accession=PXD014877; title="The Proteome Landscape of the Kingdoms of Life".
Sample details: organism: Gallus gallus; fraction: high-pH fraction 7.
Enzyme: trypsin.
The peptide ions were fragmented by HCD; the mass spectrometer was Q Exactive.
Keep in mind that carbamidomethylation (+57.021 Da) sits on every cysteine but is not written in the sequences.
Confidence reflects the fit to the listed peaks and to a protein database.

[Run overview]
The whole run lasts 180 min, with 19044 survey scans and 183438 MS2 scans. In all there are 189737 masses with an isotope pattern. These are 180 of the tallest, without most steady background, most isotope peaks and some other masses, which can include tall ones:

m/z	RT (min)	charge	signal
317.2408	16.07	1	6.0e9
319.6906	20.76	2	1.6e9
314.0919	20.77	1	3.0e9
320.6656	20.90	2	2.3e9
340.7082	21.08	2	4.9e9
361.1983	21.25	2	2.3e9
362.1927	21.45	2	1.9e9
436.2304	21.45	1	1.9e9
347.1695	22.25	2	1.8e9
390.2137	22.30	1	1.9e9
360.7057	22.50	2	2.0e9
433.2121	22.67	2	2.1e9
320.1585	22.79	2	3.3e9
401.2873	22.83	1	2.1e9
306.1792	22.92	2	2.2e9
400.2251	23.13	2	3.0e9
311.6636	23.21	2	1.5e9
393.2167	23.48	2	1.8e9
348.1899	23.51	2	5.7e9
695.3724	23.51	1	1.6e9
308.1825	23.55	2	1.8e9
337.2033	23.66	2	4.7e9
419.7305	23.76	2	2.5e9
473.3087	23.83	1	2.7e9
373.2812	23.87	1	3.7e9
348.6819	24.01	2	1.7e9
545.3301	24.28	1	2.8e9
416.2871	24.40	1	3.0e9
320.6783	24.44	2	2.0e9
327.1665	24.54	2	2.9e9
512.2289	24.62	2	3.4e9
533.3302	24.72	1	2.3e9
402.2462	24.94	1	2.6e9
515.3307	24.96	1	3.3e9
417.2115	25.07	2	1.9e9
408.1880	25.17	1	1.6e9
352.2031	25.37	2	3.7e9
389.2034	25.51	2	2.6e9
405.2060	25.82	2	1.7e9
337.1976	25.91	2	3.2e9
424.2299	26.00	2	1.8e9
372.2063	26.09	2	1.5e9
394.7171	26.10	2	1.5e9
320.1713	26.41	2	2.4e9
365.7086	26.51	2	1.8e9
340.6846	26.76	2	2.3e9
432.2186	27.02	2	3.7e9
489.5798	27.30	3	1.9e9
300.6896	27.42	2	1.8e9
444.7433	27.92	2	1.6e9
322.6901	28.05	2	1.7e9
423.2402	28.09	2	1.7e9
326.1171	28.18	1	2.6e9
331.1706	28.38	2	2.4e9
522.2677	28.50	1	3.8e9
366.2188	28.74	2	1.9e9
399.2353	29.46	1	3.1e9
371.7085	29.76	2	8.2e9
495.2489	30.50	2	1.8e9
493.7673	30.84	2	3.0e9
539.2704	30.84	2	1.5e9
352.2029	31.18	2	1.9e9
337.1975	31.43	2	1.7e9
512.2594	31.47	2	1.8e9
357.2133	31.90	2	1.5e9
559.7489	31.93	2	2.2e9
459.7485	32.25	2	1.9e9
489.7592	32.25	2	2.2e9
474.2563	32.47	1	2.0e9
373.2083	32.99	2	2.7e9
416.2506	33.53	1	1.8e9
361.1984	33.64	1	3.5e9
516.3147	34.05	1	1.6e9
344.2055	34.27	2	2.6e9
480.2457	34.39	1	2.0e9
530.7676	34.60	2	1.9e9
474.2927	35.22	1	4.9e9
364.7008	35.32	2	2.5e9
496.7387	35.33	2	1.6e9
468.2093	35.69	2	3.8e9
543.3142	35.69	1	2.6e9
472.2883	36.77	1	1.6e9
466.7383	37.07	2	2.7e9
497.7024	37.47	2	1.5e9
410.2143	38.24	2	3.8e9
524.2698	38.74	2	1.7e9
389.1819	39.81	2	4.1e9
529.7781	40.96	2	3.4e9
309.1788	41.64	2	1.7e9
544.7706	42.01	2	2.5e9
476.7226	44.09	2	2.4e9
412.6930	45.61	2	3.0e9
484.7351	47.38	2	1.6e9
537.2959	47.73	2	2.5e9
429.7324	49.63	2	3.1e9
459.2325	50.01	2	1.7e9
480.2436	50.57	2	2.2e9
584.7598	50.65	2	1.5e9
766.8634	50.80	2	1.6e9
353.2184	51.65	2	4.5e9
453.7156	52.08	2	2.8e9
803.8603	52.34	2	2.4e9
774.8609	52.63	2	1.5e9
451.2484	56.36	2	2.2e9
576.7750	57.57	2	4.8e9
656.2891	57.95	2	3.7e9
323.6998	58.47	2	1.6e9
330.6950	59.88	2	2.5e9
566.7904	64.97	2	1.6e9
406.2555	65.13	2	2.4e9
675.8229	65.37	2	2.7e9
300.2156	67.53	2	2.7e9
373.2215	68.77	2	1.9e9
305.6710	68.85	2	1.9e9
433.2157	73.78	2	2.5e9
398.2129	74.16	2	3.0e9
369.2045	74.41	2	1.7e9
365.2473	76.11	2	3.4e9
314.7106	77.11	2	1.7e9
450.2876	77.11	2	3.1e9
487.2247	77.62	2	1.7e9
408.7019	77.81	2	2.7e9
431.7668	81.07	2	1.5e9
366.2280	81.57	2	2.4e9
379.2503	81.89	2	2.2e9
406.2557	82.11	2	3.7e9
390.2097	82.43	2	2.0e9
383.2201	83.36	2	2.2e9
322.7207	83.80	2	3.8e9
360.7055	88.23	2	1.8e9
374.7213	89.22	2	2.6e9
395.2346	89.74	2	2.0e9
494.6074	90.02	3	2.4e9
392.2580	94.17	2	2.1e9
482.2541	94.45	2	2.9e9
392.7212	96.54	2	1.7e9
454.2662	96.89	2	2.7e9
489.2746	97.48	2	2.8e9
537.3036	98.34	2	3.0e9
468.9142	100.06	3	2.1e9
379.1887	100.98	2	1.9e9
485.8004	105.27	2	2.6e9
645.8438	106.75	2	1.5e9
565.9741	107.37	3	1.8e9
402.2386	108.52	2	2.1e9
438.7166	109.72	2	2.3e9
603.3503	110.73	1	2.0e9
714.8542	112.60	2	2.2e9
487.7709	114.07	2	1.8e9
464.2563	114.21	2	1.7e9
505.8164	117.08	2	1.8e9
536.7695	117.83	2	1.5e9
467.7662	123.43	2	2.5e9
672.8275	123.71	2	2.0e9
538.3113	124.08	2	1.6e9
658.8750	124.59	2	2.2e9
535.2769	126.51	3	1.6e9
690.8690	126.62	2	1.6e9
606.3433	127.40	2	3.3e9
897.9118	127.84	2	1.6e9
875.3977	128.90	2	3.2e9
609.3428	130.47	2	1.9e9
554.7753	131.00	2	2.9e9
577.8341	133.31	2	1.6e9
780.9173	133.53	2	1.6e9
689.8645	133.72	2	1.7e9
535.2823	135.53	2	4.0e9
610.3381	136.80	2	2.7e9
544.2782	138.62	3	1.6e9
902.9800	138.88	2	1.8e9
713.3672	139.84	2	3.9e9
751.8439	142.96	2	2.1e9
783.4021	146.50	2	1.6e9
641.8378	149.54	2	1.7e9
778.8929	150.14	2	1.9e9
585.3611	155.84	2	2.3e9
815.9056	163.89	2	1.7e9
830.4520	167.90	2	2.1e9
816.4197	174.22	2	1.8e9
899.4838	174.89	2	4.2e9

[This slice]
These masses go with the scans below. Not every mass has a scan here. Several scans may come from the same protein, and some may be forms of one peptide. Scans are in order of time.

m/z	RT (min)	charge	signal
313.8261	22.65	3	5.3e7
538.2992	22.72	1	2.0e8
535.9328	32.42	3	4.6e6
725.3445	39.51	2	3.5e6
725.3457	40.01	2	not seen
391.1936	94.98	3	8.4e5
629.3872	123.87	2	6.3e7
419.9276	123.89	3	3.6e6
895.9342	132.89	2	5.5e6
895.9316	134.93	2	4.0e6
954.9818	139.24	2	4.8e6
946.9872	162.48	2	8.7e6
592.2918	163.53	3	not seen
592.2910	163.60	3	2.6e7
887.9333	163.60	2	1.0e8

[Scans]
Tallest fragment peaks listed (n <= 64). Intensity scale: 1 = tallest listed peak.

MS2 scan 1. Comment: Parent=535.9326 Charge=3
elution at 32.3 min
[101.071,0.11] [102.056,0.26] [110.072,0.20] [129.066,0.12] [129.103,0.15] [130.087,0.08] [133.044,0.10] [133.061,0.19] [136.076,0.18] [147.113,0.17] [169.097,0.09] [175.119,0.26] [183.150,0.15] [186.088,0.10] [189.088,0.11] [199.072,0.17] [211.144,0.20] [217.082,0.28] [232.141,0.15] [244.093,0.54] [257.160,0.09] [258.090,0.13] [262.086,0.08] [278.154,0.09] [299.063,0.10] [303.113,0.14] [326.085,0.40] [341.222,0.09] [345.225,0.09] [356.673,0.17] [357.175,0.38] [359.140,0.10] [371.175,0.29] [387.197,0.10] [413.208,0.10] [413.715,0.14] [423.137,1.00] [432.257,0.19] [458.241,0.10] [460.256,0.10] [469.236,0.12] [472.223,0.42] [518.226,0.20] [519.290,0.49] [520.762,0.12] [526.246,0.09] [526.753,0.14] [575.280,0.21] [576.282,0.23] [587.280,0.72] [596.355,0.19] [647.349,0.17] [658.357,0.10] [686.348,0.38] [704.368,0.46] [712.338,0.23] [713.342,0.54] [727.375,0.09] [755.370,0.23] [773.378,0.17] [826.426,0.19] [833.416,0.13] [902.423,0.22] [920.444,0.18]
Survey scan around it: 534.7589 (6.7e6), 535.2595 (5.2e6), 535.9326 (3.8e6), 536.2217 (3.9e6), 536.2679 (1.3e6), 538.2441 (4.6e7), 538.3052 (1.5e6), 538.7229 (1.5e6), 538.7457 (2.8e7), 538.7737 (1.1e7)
Marked peaks: 175.119: y1, 345.225: y3, 432.257: y4, 519.290: y5, 647.349: y6, 704.368: y7, 833.416: y8, 920.444: y9, 387.197: b3, 458.241: b4, 587.280: b5, 686.348: b6, 773.378: b7, 902.423: b8, 257.160: y2-17, 755.370: b7-18, 658.357: a6, 101.071: imm. Q, 102.056: imm. E
Proposed sequence: RTEAEVSEGQSSAVR (prob. 99%)
Protein: RNA-binding protein 34 (RBM34, A0A8V0Y6A1)
Looks chimeric with: DQIHDVEGR (2+, m/z 534.76): 232.141: y2, 244.093: b2, 357.175: b3, 460.256: y4, 575.280: y5, 712.338: y6

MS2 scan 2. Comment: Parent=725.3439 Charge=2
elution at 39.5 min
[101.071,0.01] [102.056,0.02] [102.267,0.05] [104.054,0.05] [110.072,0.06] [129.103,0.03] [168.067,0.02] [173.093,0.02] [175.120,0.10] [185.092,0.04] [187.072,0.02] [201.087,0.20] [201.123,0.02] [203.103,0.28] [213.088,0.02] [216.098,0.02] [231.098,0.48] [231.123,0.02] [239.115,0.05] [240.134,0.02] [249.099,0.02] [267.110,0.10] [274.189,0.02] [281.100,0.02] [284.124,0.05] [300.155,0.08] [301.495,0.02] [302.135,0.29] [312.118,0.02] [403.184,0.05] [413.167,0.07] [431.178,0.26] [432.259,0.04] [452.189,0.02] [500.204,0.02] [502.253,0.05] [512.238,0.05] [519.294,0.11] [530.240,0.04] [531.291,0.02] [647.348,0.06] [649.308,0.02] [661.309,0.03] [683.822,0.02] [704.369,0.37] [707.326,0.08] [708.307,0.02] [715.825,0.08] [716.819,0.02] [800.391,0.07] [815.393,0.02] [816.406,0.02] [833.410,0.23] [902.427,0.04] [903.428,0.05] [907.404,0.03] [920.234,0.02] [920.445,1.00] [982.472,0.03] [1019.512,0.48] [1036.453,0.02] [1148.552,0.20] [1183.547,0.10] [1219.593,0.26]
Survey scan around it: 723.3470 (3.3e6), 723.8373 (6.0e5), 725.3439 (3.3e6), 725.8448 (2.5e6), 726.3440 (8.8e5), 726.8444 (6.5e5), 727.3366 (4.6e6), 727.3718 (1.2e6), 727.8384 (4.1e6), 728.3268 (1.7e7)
Compared with scan 1, the neutral mass is about 156.10 Da lighter. The peaks in common include that scan's y1, y4, y5, y6, y7, y8 and y9. Moved by the same mass: that scan's b3 to 231.098 (b2 here), b4 to 302.135 (b3 here), b5 to 431.178 (b4 here), b6 to 530.240 (b5 here).
Marked peaks: 175.120: y1, 274.189: y2, 432.259: y4, 519.294: y5, 647.348: y6, 704.369: y7, 833.410: y8, 920.445: y9, 1019.512: y10, 1148.552: y11, 1219.593: y12, 231.098: b2, 302.135: b3, 431.178: b4, 530.240: b5, 815.393: y8-18, 902.427: y9-18, 903.428: y9-17, 213.088: b2-18, 284.124: b3-18, 413.167: b4-18, 512.238: b5-18, 203.103: a2, 403.184: a4, 502.253: a5, 173.093: int(EA-28), 187.072: int(EG), 201.087: int(EA), 216.098: int(QS), 300.155: int(AEV), 101.071: imm. Q, 102.056: imm. E
Proposed sequence: TEAEVSEGQSSAVR (prob. 99%)
Protein: RNA-binding protein 34 (RBM34, A0A8V0Y6A1)

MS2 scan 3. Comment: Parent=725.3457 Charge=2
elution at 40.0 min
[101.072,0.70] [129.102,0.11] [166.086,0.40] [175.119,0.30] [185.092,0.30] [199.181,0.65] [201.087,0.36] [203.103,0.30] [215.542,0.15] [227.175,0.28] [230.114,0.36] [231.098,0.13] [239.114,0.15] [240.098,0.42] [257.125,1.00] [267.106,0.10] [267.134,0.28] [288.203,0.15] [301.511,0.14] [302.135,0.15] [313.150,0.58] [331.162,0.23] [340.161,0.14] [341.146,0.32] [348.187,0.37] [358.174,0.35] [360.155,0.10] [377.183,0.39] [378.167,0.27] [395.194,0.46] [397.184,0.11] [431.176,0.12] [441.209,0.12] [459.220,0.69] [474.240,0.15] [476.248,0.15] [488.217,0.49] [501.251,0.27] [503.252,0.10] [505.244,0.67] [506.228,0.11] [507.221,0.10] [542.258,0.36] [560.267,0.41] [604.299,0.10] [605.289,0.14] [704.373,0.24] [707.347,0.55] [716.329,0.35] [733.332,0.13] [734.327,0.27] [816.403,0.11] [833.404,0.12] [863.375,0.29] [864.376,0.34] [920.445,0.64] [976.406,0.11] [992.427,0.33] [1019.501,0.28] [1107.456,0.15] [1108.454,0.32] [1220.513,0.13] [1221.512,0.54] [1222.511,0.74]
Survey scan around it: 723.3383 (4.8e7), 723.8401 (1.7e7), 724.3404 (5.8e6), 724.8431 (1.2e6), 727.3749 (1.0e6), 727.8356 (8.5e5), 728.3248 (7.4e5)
The same precursor as scan 2. The peaks in common include that scan's b2, b3, b4, y1, y7, y8, y9 and y10.
Marked peaks: 175.119: y1, 704.373: y7, 833.404: y8, 920.445: y9, 1019.501: y10, 231.098: b2, 302.135: b3, 431.176: b4, 501.251: y10-18^2, 203.103: a2, 716.329: p-18^2, 101.072: imm. Q
Proposed sequence: TEAEVSEGQSSAVR (prob. 99%)
Protein: RNA-binding protein 34 (RBM34, A0A8V0Y6A1)

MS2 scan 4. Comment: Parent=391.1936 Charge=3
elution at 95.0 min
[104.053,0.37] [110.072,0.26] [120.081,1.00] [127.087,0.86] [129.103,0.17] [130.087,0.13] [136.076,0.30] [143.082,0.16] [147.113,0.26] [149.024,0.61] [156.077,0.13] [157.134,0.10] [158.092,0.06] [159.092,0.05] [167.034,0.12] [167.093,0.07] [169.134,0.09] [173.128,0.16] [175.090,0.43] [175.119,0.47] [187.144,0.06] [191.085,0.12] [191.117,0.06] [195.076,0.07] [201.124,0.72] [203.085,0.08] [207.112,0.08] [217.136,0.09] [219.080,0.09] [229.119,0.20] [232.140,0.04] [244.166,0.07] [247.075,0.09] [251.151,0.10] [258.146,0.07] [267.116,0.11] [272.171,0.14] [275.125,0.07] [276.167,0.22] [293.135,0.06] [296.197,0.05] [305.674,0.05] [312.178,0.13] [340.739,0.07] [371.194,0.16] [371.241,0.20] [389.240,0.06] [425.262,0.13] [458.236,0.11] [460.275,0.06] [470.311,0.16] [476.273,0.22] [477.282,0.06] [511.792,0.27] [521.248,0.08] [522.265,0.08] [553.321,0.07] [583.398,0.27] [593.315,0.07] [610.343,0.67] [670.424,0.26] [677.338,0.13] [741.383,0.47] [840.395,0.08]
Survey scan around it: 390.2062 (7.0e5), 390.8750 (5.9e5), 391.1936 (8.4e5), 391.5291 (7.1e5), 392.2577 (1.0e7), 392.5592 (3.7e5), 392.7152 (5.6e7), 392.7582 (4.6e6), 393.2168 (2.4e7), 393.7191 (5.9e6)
Marked peaks: 175.119: y1, 312.178: y2, 425.262: y3, 553.321: y4, 610.343: y5, 305.674: y5^2, 741.383: y6, 371.194: y6^2, 203.085: b2, 158.092: y1-17, 593.315: y5-17, 175.090: a2, 104.053: imm. M, 110.072: imm. H
Proposed sequence: AMDLMGQLHR (prob. 99%)
Protein: Geranylgeranyl transferase type-2 subunit beta (RABGGTB, F1P4E5)

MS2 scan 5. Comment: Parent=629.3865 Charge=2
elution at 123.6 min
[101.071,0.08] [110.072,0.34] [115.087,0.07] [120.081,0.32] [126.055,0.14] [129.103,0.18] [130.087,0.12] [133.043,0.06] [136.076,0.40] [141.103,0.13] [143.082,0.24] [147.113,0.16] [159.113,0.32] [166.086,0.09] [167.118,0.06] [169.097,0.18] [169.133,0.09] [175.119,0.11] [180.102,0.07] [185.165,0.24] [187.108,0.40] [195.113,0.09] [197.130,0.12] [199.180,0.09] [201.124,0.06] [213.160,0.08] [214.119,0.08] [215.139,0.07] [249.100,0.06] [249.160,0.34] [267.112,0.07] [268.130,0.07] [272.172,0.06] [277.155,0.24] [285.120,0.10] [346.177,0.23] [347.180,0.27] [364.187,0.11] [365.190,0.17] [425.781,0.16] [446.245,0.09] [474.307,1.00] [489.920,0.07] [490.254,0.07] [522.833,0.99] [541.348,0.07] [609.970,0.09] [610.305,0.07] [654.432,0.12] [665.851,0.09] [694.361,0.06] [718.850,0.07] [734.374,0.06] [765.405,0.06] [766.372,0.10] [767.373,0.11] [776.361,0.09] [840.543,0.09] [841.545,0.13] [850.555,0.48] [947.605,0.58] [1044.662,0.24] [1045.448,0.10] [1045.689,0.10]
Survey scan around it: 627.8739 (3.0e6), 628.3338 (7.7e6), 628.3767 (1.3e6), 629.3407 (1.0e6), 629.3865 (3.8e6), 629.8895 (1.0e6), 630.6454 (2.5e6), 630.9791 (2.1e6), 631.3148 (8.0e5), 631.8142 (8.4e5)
Marked peaks: 175.119: y1, 272.172: y2, 541.348: y5, 654.432: y6, 850.555: y8, 425.781: y8^2, 947.605: y9, 474.307: y9^2, 1044.662: y10, 522.833: y10^2, 143.082: b2, 214.119: b3, 115.087: a2
Proposed sequence: AAAPPPVLVAVPR (prob. 99%)
Protein: RNA-binding protein 34 (RBM34, A0A8V0Y6A1)

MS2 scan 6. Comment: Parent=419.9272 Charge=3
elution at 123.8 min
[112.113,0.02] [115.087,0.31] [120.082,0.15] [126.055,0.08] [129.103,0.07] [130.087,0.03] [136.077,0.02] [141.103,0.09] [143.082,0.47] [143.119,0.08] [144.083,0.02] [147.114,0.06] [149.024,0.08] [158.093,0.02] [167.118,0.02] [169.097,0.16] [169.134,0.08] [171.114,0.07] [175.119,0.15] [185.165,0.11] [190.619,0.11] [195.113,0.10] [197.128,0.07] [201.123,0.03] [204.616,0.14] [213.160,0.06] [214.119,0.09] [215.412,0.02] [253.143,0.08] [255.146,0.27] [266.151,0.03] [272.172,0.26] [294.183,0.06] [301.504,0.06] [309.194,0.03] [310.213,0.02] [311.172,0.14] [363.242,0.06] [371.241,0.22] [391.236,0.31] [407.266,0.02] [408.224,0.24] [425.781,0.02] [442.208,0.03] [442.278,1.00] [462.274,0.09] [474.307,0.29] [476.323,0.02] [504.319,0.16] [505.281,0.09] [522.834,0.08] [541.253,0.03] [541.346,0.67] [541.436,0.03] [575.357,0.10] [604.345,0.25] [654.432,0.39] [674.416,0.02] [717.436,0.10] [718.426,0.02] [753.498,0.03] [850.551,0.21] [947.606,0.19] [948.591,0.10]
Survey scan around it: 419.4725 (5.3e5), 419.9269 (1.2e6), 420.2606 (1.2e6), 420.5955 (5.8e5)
Same neutral mass as scan 5, in a different charge state and at about the same time. Shared peaks include that scan's y2, y5, y6, y8, y8^2, y9, y9^2 and y10^2.
Marked peaks: 175.119: y1, 272.172: y2, 371.241: y3, 442.278: y4, 541.346: y5, 654.432: y6, 753.498: y7, 850.551: y8, 425.781: y8^2, 947.606: y9, 474.307: y9^2, 522.834: y10^2, 143.082: b2, 214.119: b3, 311.172: b4, 408.224: b5, 505.281: b6, 604.345: b7, 717.436: b8, 158.093: y1-17, 255.146: y2-17, 115.087: a2, 141.103: int(AP-28), 143.119: int(VA-28), 167.118: int(PP-28), 169.097: int(AP), 169.134: int(PV-28), 171.114: int(VA), 185.165: int(VL-28), 195.113: int(PP), 197.128: int(PV), 213.160: int(VL), 266.151: int(APP), 294.183: int(PPV), 310.213: int(PVL), 391.236: int(PPPV), 407.266: int(PPVL), 504.319: int(PPPVL)
Proposed sequence: AAAPPPVLVAVPR (prob. 99%)
Protein: RNA-binding protein 34 (RBM34, A0A8V0Y6A1)

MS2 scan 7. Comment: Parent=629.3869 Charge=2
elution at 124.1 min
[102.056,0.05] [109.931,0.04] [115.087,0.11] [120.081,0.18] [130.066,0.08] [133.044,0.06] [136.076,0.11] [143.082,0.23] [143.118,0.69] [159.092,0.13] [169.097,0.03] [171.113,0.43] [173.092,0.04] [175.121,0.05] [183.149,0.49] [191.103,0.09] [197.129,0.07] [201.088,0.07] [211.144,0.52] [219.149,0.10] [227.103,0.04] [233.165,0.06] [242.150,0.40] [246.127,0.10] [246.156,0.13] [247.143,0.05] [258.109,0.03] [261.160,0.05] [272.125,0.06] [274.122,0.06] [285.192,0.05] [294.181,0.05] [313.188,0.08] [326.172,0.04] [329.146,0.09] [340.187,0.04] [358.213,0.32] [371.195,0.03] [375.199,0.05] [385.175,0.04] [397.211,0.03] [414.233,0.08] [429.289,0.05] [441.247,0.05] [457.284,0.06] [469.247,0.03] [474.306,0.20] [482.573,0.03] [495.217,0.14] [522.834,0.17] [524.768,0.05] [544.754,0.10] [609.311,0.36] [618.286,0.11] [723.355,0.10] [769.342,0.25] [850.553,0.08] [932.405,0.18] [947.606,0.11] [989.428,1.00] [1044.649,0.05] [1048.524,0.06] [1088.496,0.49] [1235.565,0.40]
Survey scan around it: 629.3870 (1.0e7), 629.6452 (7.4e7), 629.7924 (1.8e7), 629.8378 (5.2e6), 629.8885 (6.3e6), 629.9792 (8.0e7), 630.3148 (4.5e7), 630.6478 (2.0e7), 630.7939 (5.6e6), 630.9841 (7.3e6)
The same neutral mass as scan 6, at another charge and at about the same time. Recurring here: that scan's b2, y1, y8, y9, y9^2 and y10^2.
Marked peaks: 175.121: y1, 850.553: y8, 947.606: y9, 474.306: y9^2, 522.834: y10^2, 143.082: b2, 115.087: a2
Proposed sequence: AAAPPPVLVAVPR (prob. 90%)
Protein: RNA-binding protein 34 (RBM34, A0A8V0Y6A1)

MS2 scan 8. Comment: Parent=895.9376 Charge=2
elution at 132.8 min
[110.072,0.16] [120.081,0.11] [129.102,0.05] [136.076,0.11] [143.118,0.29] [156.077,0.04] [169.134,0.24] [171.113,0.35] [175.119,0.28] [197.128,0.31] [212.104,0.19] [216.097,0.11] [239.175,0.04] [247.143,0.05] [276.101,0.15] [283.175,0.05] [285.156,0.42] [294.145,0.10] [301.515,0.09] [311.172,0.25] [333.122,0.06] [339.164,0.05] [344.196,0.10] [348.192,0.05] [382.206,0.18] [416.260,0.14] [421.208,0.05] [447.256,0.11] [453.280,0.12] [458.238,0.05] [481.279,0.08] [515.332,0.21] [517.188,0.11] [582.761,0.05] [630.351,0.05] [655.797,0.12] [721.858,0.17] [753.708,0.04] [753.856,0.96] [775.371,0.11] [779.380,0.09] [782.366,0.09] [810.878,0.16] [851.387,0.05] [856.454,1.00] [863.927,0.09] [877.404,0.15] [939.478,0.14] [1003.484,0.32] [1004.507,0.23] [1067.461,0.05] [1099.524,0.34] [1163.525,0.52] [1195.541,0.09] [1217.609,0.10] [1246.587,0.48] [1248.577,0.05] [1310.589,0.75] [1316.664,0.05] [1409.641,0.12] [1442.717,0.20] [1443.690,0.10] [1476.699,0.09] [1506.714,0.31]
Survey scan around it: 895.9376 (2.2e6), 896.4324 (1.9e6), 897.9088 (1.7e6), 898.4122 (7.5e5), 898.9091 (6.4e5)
Marked peaks: 175.119: y1, 416.260: y3, 515.332: y4, 630.351: y5, 856.454: y7, 1003.484: y8, 1163.525: y9, 1310.589: y10, 655.797: y10^2, 1409.641: y11, 1506.714: y12, 753.856: y12^2, 810.878: y13^2, 171.113: b2, 285.156: b3, 382.206: b4, 481.279: b5, 1099.524: y9-64, 1246.587: y10-64, 1442.717: y12-64, 721.858: y12-64^2, 143.118: a2, 453.280: a5, 863.927: p-64^2, 169.134: int(PV-28), 197.128: int(PV), 212.104: int(NP), 247.143: int(VF), 311.172: int(VNP), 344.196: int(PVF), 458.238: int(NPVF), 120.081: imm. F
Proposed sequence: AVNPVFCM(+15.99)PEDVLQR (prob. 90%)
Protein: Geranylgeranyl transferase type-2 subunit beta (RABGGTB, F1P4E5)

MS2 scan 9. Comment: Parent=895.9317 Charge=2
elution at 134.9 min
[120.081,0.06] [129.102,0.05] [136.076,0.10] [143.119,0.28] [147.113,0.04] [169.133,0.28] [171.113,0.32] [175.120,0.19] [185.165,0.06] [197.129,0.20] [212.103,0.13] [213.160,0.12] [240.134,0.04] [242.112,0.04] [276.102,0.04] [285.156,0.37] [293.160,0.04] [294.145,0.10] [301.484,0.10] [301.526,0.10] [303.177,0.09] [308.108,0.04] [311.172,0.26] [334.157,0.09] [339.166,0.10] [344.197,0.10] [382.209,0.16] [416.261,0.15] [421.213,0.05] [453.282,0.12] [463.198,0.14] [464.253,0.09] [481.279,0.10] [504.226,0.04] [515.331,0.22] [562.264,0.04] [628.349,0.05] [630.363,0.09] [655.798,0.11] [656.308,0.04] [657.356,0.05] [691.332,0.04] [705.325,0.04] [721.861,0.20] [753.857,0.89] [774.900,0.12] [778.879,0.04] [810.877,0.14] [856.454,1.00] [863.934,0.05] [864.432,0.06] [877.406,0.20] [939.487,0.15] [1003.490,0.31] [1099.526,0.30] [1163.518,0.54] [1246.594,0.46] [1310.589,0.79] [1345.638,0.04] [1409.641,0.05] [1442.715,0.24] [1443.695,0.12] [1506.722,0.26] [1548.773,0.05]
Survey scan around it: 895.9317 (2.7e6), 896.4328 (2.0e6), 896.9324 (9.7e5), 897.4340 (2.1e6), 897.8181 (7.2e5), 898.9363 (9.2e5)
Same precursor as scan 8, but 2 min later. Recurring here: scan 8's y8, y9, y10, y10^2, y11, y12, y12^2 and y13^2.
Marked peaks: 175.120: y1, 303.177: y2, 416.261: y3, 515.331: y4, 630.363: y5, 856.454: y7, 1003.490: y8, 1163.518: y9, 1310.589: y10, 655.798: y10^2, 1409.641: y11, 705.325: y11^2, 1506.722: y12, 753.857: y12^2, 810.877: y13^2, 171.113: b2, 285.156: b3, 382.209: b4, 481.279: b5, 628.349: b6, 939.487: y8-64, 1099.526: y9-64, 1246.594: y10-64, 1442.715: y12-64, 721.861: y12-64^2, 778.879: y13-64^2, 464.253: b5-17, 143.119: a2, 453.282: a5, 863.934: p-64^2, 169.133: int(PV-28), 185.165: int(VL-28), 197.129: int(PV), 212.103: int(NP), 213.160: int(VL), 308.108: int(FC), 311.172: int(VNP), 344.197: int(PVF), 504.226: int(PVFC), 120.081: imm. F, 864.432: p-64^2+i
Proposed sequence: AVNPVFCM(+15.99)PEDVLQR (prob. 99%)
Protein: Geranylgeranyl transferase type-2 subunit beta (RABGGTB, F1P4E5)

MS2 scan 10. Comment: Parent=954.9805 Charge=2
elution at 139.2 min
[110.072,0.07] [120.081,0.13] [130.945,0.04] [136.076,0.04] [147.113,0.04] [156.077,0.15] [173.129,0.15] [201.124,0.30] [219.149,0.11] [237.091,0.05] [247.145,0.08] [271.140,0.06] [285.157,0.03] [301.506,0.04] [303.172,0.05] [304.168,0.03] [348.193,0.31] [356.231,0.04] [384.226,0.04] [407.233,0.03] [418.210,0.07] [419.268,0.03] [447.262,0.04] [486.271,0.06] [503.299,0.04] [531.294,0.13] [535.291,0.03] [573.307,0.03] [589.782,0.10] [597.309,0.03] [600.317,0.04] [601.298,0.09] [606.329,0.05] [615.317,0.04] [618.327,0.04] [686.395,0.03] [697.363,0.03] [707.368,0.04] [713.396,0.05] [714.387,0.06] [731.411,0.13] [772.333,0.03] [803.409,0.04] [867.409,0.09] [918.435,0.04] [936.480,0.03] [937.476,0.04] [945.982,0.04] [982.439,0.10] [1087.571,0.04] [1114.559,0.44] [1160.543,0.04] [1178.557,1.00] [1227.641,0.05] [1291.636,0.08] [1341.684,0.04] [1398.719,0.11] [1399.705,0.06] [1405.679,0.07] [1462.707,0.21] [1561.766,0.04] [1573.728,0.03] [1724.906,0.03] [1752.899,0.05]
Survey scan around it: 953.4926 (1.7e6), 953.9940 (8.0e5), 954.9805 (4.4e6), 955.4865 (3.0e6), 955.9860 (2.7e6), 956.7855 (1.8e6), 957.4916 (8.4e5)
Marked peaks: 147.113: y1, 407.233: y3, 535.291: y4, 606.329: y5, 867.409: y7, 982.439: y8, 1178.557: y10, 589.782: y10^2, 1291.636: y11, 1405.679: y12, 1462.707: y13, 1561.766: y14, 201.124: b2, 348.193: b3, 447.262: b4, 618.327: b6, 731.411: b7, 803.409: y7-64, 918.435: y8-64, 1114.559: y10-64, 1160.543: y10-18, 1227.641: y11-64, 1341.684: y12-64, 486.271: b5-18, 600.317: b6-18, 601.298: b6-17, 713.396: b7-18, 714.387: b7-17, 173.129: a2, 419.268: a4, 945.982: p-18^2, 219.149: int(VF-28), 247.145: int(VF), 271.140: int(VGN), 285.157: int(GNL), 304.168: int(FVG), 384.226: int(VGNL), 418.210: int(FVGN), 120.081: imm. F
Proposed sequence: TVFVGNLPVDCTAQM(+15.99)LK (prob. 99%)
Protein: RNA-binding protein 34 (RBM34, A0A8V0Y6A1)

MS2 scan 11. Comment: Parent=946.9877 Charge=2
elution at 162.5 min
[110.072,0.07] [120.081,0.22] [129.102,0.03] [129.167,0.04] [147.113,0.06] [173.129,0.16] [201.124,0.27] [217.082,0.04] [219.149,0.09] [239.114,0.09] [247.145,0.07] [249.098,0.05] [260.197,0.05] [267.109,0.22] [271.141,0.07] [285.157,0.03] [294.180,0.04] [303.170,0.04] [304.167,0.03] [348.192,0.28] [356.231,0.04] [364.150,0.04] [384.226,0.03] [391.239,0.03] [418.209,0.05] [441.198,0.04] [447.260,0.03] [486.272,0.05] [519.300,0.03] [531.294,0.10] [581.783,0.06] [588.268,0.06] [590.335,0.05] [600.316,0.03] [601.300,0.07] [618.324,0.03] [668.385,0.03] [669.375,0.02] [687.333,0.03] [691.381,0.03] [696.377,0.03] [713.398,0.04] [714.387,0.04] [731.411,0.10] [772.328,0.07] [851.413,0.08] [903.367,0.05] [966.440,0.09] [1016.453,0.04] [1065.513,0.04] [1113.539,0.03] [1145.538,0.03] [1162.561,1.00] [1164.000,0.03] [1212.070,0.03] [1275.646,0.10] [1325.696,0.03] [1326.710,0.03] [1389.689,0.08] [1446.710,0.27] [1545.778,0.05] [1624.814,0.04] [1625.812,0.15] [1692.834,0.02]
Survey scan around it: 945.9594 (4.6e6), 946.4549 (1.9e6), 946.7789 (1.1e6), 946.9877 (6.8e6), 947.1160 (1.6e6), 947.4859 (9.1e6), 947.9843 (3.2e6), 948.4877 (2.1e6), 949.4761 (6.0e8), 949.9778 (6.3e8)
Relative to scan 10, this peptide measures about 15.99 Da lighter. The peaks in common include scan 10's b2, b3, b4, b6, b7 and y1. Shifted by that mass: scan 10's y3 to 391.239, y4 to 519.300, y5 to 590.335, y7 to 851.413, y8 to 966.440.
Marked peaks: 147.113: y1, 260.197: y2, 391.239: y3, 519.300: y4, 590.335: y5, 691.381: y6, 851.413: y7, 966.440: y8, 1065.513: y9, 1162.561: y10, 581.783: y10^2, 1275.646: y11, 1389.689: y12, 1446.710: y13, 1545.778: y14, 1692.834: y15, 201.124: b2, 348.192: b3, 447.260: b4, 618.324: b6, 731.411: b7, 129.102: y1-18, 1145.538: y10-17, 486.272: b5-18, 600.316: b6-18, 601.300: b6-17, 713.398: b7-18, 714.387: b7-17, 173.129: a2, 219.149: int(VF-28), 247.145: int(VF), 271.141: int(VGN), 285.157: int(GNL), 304.167: int(FVG), 384.226: int(VGNL), 418.209: int(FVGN), 120.081: imm. F
Proposed sequence: TVFVGNLPVDCTAQMLK (prob. 99%)
Protein: RNA-binding protein 34 (RBM34, A0A8V0Y6A1)

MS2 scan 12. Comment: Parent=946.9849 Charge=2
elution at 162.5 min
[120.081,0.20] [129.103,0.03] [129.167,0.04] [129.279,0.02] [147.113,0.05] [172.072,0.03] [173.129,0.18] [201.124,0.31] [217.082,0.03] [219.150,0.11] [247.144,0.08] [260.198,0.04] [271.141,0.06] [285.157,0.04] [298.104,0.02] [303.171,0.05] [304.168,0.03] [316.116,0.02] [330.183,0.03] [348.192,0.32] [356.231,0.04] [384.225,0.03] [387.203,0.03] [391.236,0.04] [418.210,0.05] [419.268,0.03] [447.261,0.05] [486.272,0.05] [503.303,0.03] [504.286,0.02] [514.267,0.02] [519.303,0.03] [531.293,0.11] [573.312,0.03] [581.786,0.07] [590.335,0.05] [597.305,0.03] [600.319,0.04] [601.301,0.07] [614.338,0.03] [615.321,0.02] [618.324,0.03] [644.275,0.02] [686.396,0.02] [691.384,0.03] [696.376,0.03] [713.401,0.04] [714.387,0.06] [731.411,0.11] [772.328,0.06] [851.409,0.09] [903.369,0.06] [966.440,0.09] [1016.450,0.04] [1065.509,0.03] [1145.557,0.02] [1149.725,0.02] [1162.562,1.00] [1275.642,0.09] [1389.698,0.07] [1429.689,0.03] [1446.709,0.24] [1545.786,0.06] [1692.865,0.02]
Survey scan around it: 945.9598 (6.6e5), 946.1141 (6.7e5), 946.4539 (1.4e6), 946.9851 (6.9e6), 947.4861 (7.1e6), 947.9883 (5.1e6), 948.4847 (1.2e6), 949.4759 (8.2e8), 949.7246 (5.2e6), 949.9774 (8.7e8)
The same precursor as scan 11 and at about the same time. The peaks in common include that scan's y9, y10, y10^2, y11, y12, y13, y14 and y15.
Marked peaks: 147.113: y1, 260.198: y2, 391.236: y3, 519.303: y4, 590.335: y5, 691.384: y6, 851.409: y7, 966.440: y8, 1065.509: y9, 1162.562: y10, 581.786: y10^2, 1275.642: y11, 1389.698: y12, 1446.709: y13, 1545.786: y14, 1692.865: y15, 201.124: b2, 348.192: b3, 447.261: b4, 504.286: b5, 618.324: b6, 731.411: b7, 129.103: y1-18, 573.312: y5-17, 1429.689: y13-17, 330.183: b3-18, 486.272: b5-18, 600.319: b6-18, 601.301: b6-17, 713.401: b7-18, 714.387: b7-17, 173.129: a2, 419.268: a4, 172.072: int(GN), 219.150: int(VF-28), 247.144: int(VF), 271.141: int(VGN), 285.157: int(GNL), 304.168: int(FVG), 384.225: int(VGNL), 418.210: int(FVGN), 644.275: int(PVDCTA), 120.081: imm. F
Proposed sequence: TVFVGNLPVDCTAQMLK (prob. 99%)
Protein: RNA-binding protein 34 (RBM34, A0A8V0Y6A1)

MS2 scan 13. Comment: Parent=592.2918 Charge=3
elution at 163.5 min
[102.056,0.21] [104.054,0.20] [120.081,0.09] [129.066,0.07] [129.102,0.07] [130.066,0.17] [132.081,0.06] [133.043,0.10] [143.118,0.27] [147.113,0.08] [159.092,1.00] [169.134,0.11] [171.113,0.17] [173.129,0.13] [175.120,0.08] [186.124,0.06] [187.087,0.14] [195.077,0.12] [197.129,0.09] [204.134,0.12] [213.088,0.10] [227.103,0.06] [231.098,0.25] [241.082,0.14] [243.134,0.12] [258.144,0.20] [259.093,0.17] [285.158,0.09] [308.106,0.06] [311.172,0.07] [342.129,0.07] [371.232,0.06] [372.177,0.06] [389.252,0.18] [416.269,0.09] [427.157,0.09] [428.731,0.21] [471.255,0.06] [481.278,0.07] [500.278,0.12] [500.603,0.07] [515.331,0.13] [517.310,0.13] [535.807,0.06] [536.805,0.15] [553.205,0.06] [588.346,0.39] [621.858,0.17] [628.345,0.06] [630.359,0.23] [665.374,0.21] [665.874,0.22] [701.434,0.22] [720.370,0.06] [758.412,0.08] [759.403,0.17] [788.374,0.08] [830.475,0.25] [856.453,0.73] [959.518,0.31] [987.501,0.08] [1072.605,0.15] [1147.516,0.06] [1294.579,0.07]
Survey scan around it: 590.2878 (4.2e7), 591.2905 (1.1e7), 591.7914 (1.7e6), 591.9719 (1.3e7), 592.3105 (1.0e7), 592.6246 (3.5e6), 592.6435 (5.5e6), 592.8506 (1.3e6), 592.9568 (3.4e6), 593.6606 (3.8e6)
Against scan 9, this peptide measures about 16.00 Da lighter. The peaks in common include that scan's b3, b5, b6, y1, y3, y4, y5 and y7. Shifted by that mass: scan 9's y8 to 987.501, y9 to 1147.516, y10 to 1294.579.
Marked peaks: 175.120: y1, 416.269: y3, 515.331: y4, 630.359: y5, 759.403: y6, 856.453: y7, 428.731: y7^2, 987.501: y8, 1147.516: y9, 1294.579: y10, 171.113: b2, 285.158: b3, 481.278: b5, 628.345: b6, 788.374: b7, 143.118: a2, 311.172: int(VNP), 342.129: int(PED), 102.056: imm. E, 104.054: imm. M, 120.081: imm. F, 133.043: imm. C(cam)
Proposed sequence: AVNPVFCMPEDVLQR (prob. 99%)
Protein: Geranylgeranyl transferase type-2 subunit beta (RABGGTB, F1P4E5)

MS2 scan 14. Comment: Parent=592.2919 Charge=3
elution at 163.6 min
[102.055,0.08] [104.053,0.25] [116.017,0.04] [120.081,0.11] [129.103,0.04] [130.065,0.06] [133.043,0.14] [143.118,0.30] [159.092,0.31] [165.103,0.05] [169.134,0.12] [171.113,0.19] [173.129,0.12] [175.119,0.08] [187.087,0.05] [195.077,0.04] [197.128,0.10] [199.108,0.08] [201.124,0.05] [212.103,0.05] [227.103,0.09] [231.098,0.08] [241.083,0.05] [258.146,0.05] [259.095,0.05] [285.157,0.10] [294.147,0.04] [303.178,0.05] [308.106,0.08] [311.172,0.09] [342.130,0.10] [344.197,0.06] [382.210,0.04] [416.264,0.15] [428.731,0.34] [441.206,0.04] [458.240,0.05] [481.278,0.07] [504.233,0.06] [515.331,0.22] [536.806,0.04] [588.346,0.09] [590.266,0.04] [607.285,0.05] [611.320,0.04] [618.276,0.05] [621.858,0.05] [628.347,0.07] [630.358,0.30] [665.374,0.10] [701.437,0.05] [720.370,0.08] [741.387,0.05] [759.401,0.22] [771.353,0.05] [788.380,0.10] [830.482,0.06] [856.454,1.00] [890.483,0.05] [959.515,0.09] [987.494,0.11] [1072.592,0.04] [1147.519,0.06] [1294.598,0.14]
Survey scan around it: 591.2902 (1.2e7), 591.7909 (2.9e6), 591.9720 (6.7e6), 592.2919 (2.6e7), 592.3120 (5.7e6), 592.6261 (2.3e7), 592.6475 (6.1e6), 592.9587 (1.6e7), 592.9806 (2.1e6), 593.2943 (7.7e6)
Same precursor as scan 13 and at about the same time. Shared peaks include that scan's y4, y5, y6, y7, y7^2, y8, y9 and y10.
Marked peaks: 175.119: y1, 303.178: y2, 416.264: y3, 515.331: y4, 630.358: y5, 759.401: y6, 856.454: y7, 428.731: y7^2, 987.494: y8, 1147.519: y9, 1294.598: y10, 171.113: b2, 285.157: b3, 382.210: b4, 481.278: b5, 628.347: b6, 788.380: b7, 741.387: y6-18, 611.320: b6-17, 771.353: b7-17, 143.118: a2, 169.134: int(PV-28), 197.128: int(PV), 199.108: int(PE-28), 212.103: int(NP), 227.103: int(PE), 308.106: int(FC), 311.172: int(VNP), 342.130: int(PED), 344.197: int(PVF), 458.240: int(NPVF), 102.055: imm. E, 104.053: imm. M, 120.081: imm. F, 133.043: imm. C(cam)
Proposed sequence: AVNPVFCMPEDVLQR (prob. 99%)
Protein: Geranylgeranyl transferase type-2 subunit beta (RABGGTB, F1P4E5)

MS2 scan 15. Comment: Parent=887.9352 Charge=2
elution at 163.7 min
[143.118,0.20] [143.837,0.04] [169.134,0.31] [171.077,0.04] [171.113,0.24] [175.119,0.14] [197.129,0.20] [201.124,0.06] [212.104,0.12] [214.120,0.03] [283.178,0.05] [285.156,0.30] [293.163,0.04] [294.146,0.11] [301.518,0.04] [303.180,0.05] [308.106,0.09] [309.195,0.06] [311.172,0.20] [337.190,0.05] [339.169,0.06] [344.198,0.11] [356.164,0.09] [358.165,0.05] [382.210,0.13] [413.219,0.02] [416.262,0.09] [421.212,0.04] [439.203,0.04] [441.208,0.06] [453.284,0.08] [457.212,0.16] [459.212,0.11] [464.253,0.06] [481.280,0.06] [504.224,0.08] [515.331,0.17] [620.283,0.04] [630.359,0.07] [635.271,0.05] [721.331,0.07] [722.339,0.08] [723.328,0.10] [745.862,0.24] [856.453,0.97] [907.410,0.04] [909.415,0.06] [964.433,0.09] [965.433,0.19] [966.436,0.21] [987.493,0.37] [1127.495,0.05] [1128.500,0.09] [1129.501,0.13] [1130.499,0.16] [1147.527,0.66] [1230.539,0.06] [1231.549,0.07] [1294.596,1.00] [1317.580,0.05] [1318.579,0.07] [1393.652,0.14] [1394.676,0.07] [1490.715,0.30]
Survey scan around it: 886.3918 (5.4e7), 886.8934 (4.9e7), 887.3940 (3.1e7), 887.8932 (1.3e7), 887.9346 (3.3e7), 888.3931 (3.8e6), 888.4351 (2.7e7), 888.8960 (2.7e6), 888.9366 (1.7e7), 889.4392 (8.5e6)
Same neutral mass as scan 14, at another charge and at about the same time. The peaks in common include scan 14's y2, y3, y4, y5, y7, y8, y9 and y10.
Marked peaks: 175.119: y1, 303.180: y2, 416.262: y3, 515.331: y4, 630.359: y5, 856.453: y7, 987.493: y8, 1147.527: y9, 1294.596: y10, 1393.652: y11, 1490.715: y12, 745.862: y12^2, 171.113: b2, 285.156: b3, 382.210: b4, 481.280: b5, 1130.499: y9-17, 464.253: b5-17, 1127.495: b10-18, 143.118: a2, 453.284: a5, 169.134: int(PV-28), 197.129: int(PV), 212.104: int(NP), 214.120: int(VN), 308.106: int(FC), 311.172: int(VNP), 344.198: int(PVF), 635.271: int(PVFCM)
Proposed sequence: AVNPVFCMPEDVLQR (prob. 99%)
Protein: Geranylgeranyl transferase type-2 subunit beta (RABGGTB, F1P4E5)

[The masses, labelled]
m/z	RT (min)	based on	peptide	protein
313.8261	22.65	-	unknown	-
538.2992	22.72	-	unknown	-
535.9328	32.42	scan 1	RTEAEVSEGQSSAVR	RBM34
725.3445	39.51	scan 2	TEAEVSEGQSSAVR	RBM34
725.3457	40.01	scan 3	TEAEVSEGQSSAVR	RBM34
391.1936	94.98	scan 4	AMDLMGQLHR	RABGGTB
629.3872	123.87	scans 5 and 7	AAAPPPVLVAVPR	RBM34
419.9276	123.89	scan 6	AAAPPPVLVAVPR	RBM34
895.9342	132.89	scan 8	AVNPVFCM(+15.99)PEDVLQR	RABGGTB
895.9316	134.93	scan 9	AVNPVFCM(+15.99)PEDVLQR	RABGGTB
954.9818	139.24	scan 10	TVFVGNLPVDCTAQM(+15.99)LK	RBM34
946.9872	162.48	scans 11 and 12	TVFVGNLPVDCTAQMLK	RBM34
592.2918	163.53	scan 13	AVNPVFCMPEDVLQR	RABGGTB
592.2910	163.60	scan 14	AVNPVFCMPEDVLQR	RABGGTB
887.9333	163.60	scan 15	AVNPVFCMPEDVLQR	RABGGTB

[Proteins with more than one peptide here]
- Scans 1, 2, 3, 5, 6, 7, 10, 11 and 12: 4 peptides of RNA-binding protein 34 (RBM34, A0A8V0Y6A1). These scans cover residues 45-57, 63-77 and 163-179 of its 405 residues.
- Scans 4, 8, 9, 13, 14 and 15: 2 peptides of Geranylgeranyl transferase type-2 subunit beta (RABGGTB, F1P4E5). These scans cover residues 56-65 and 308-322 of its 331 residues.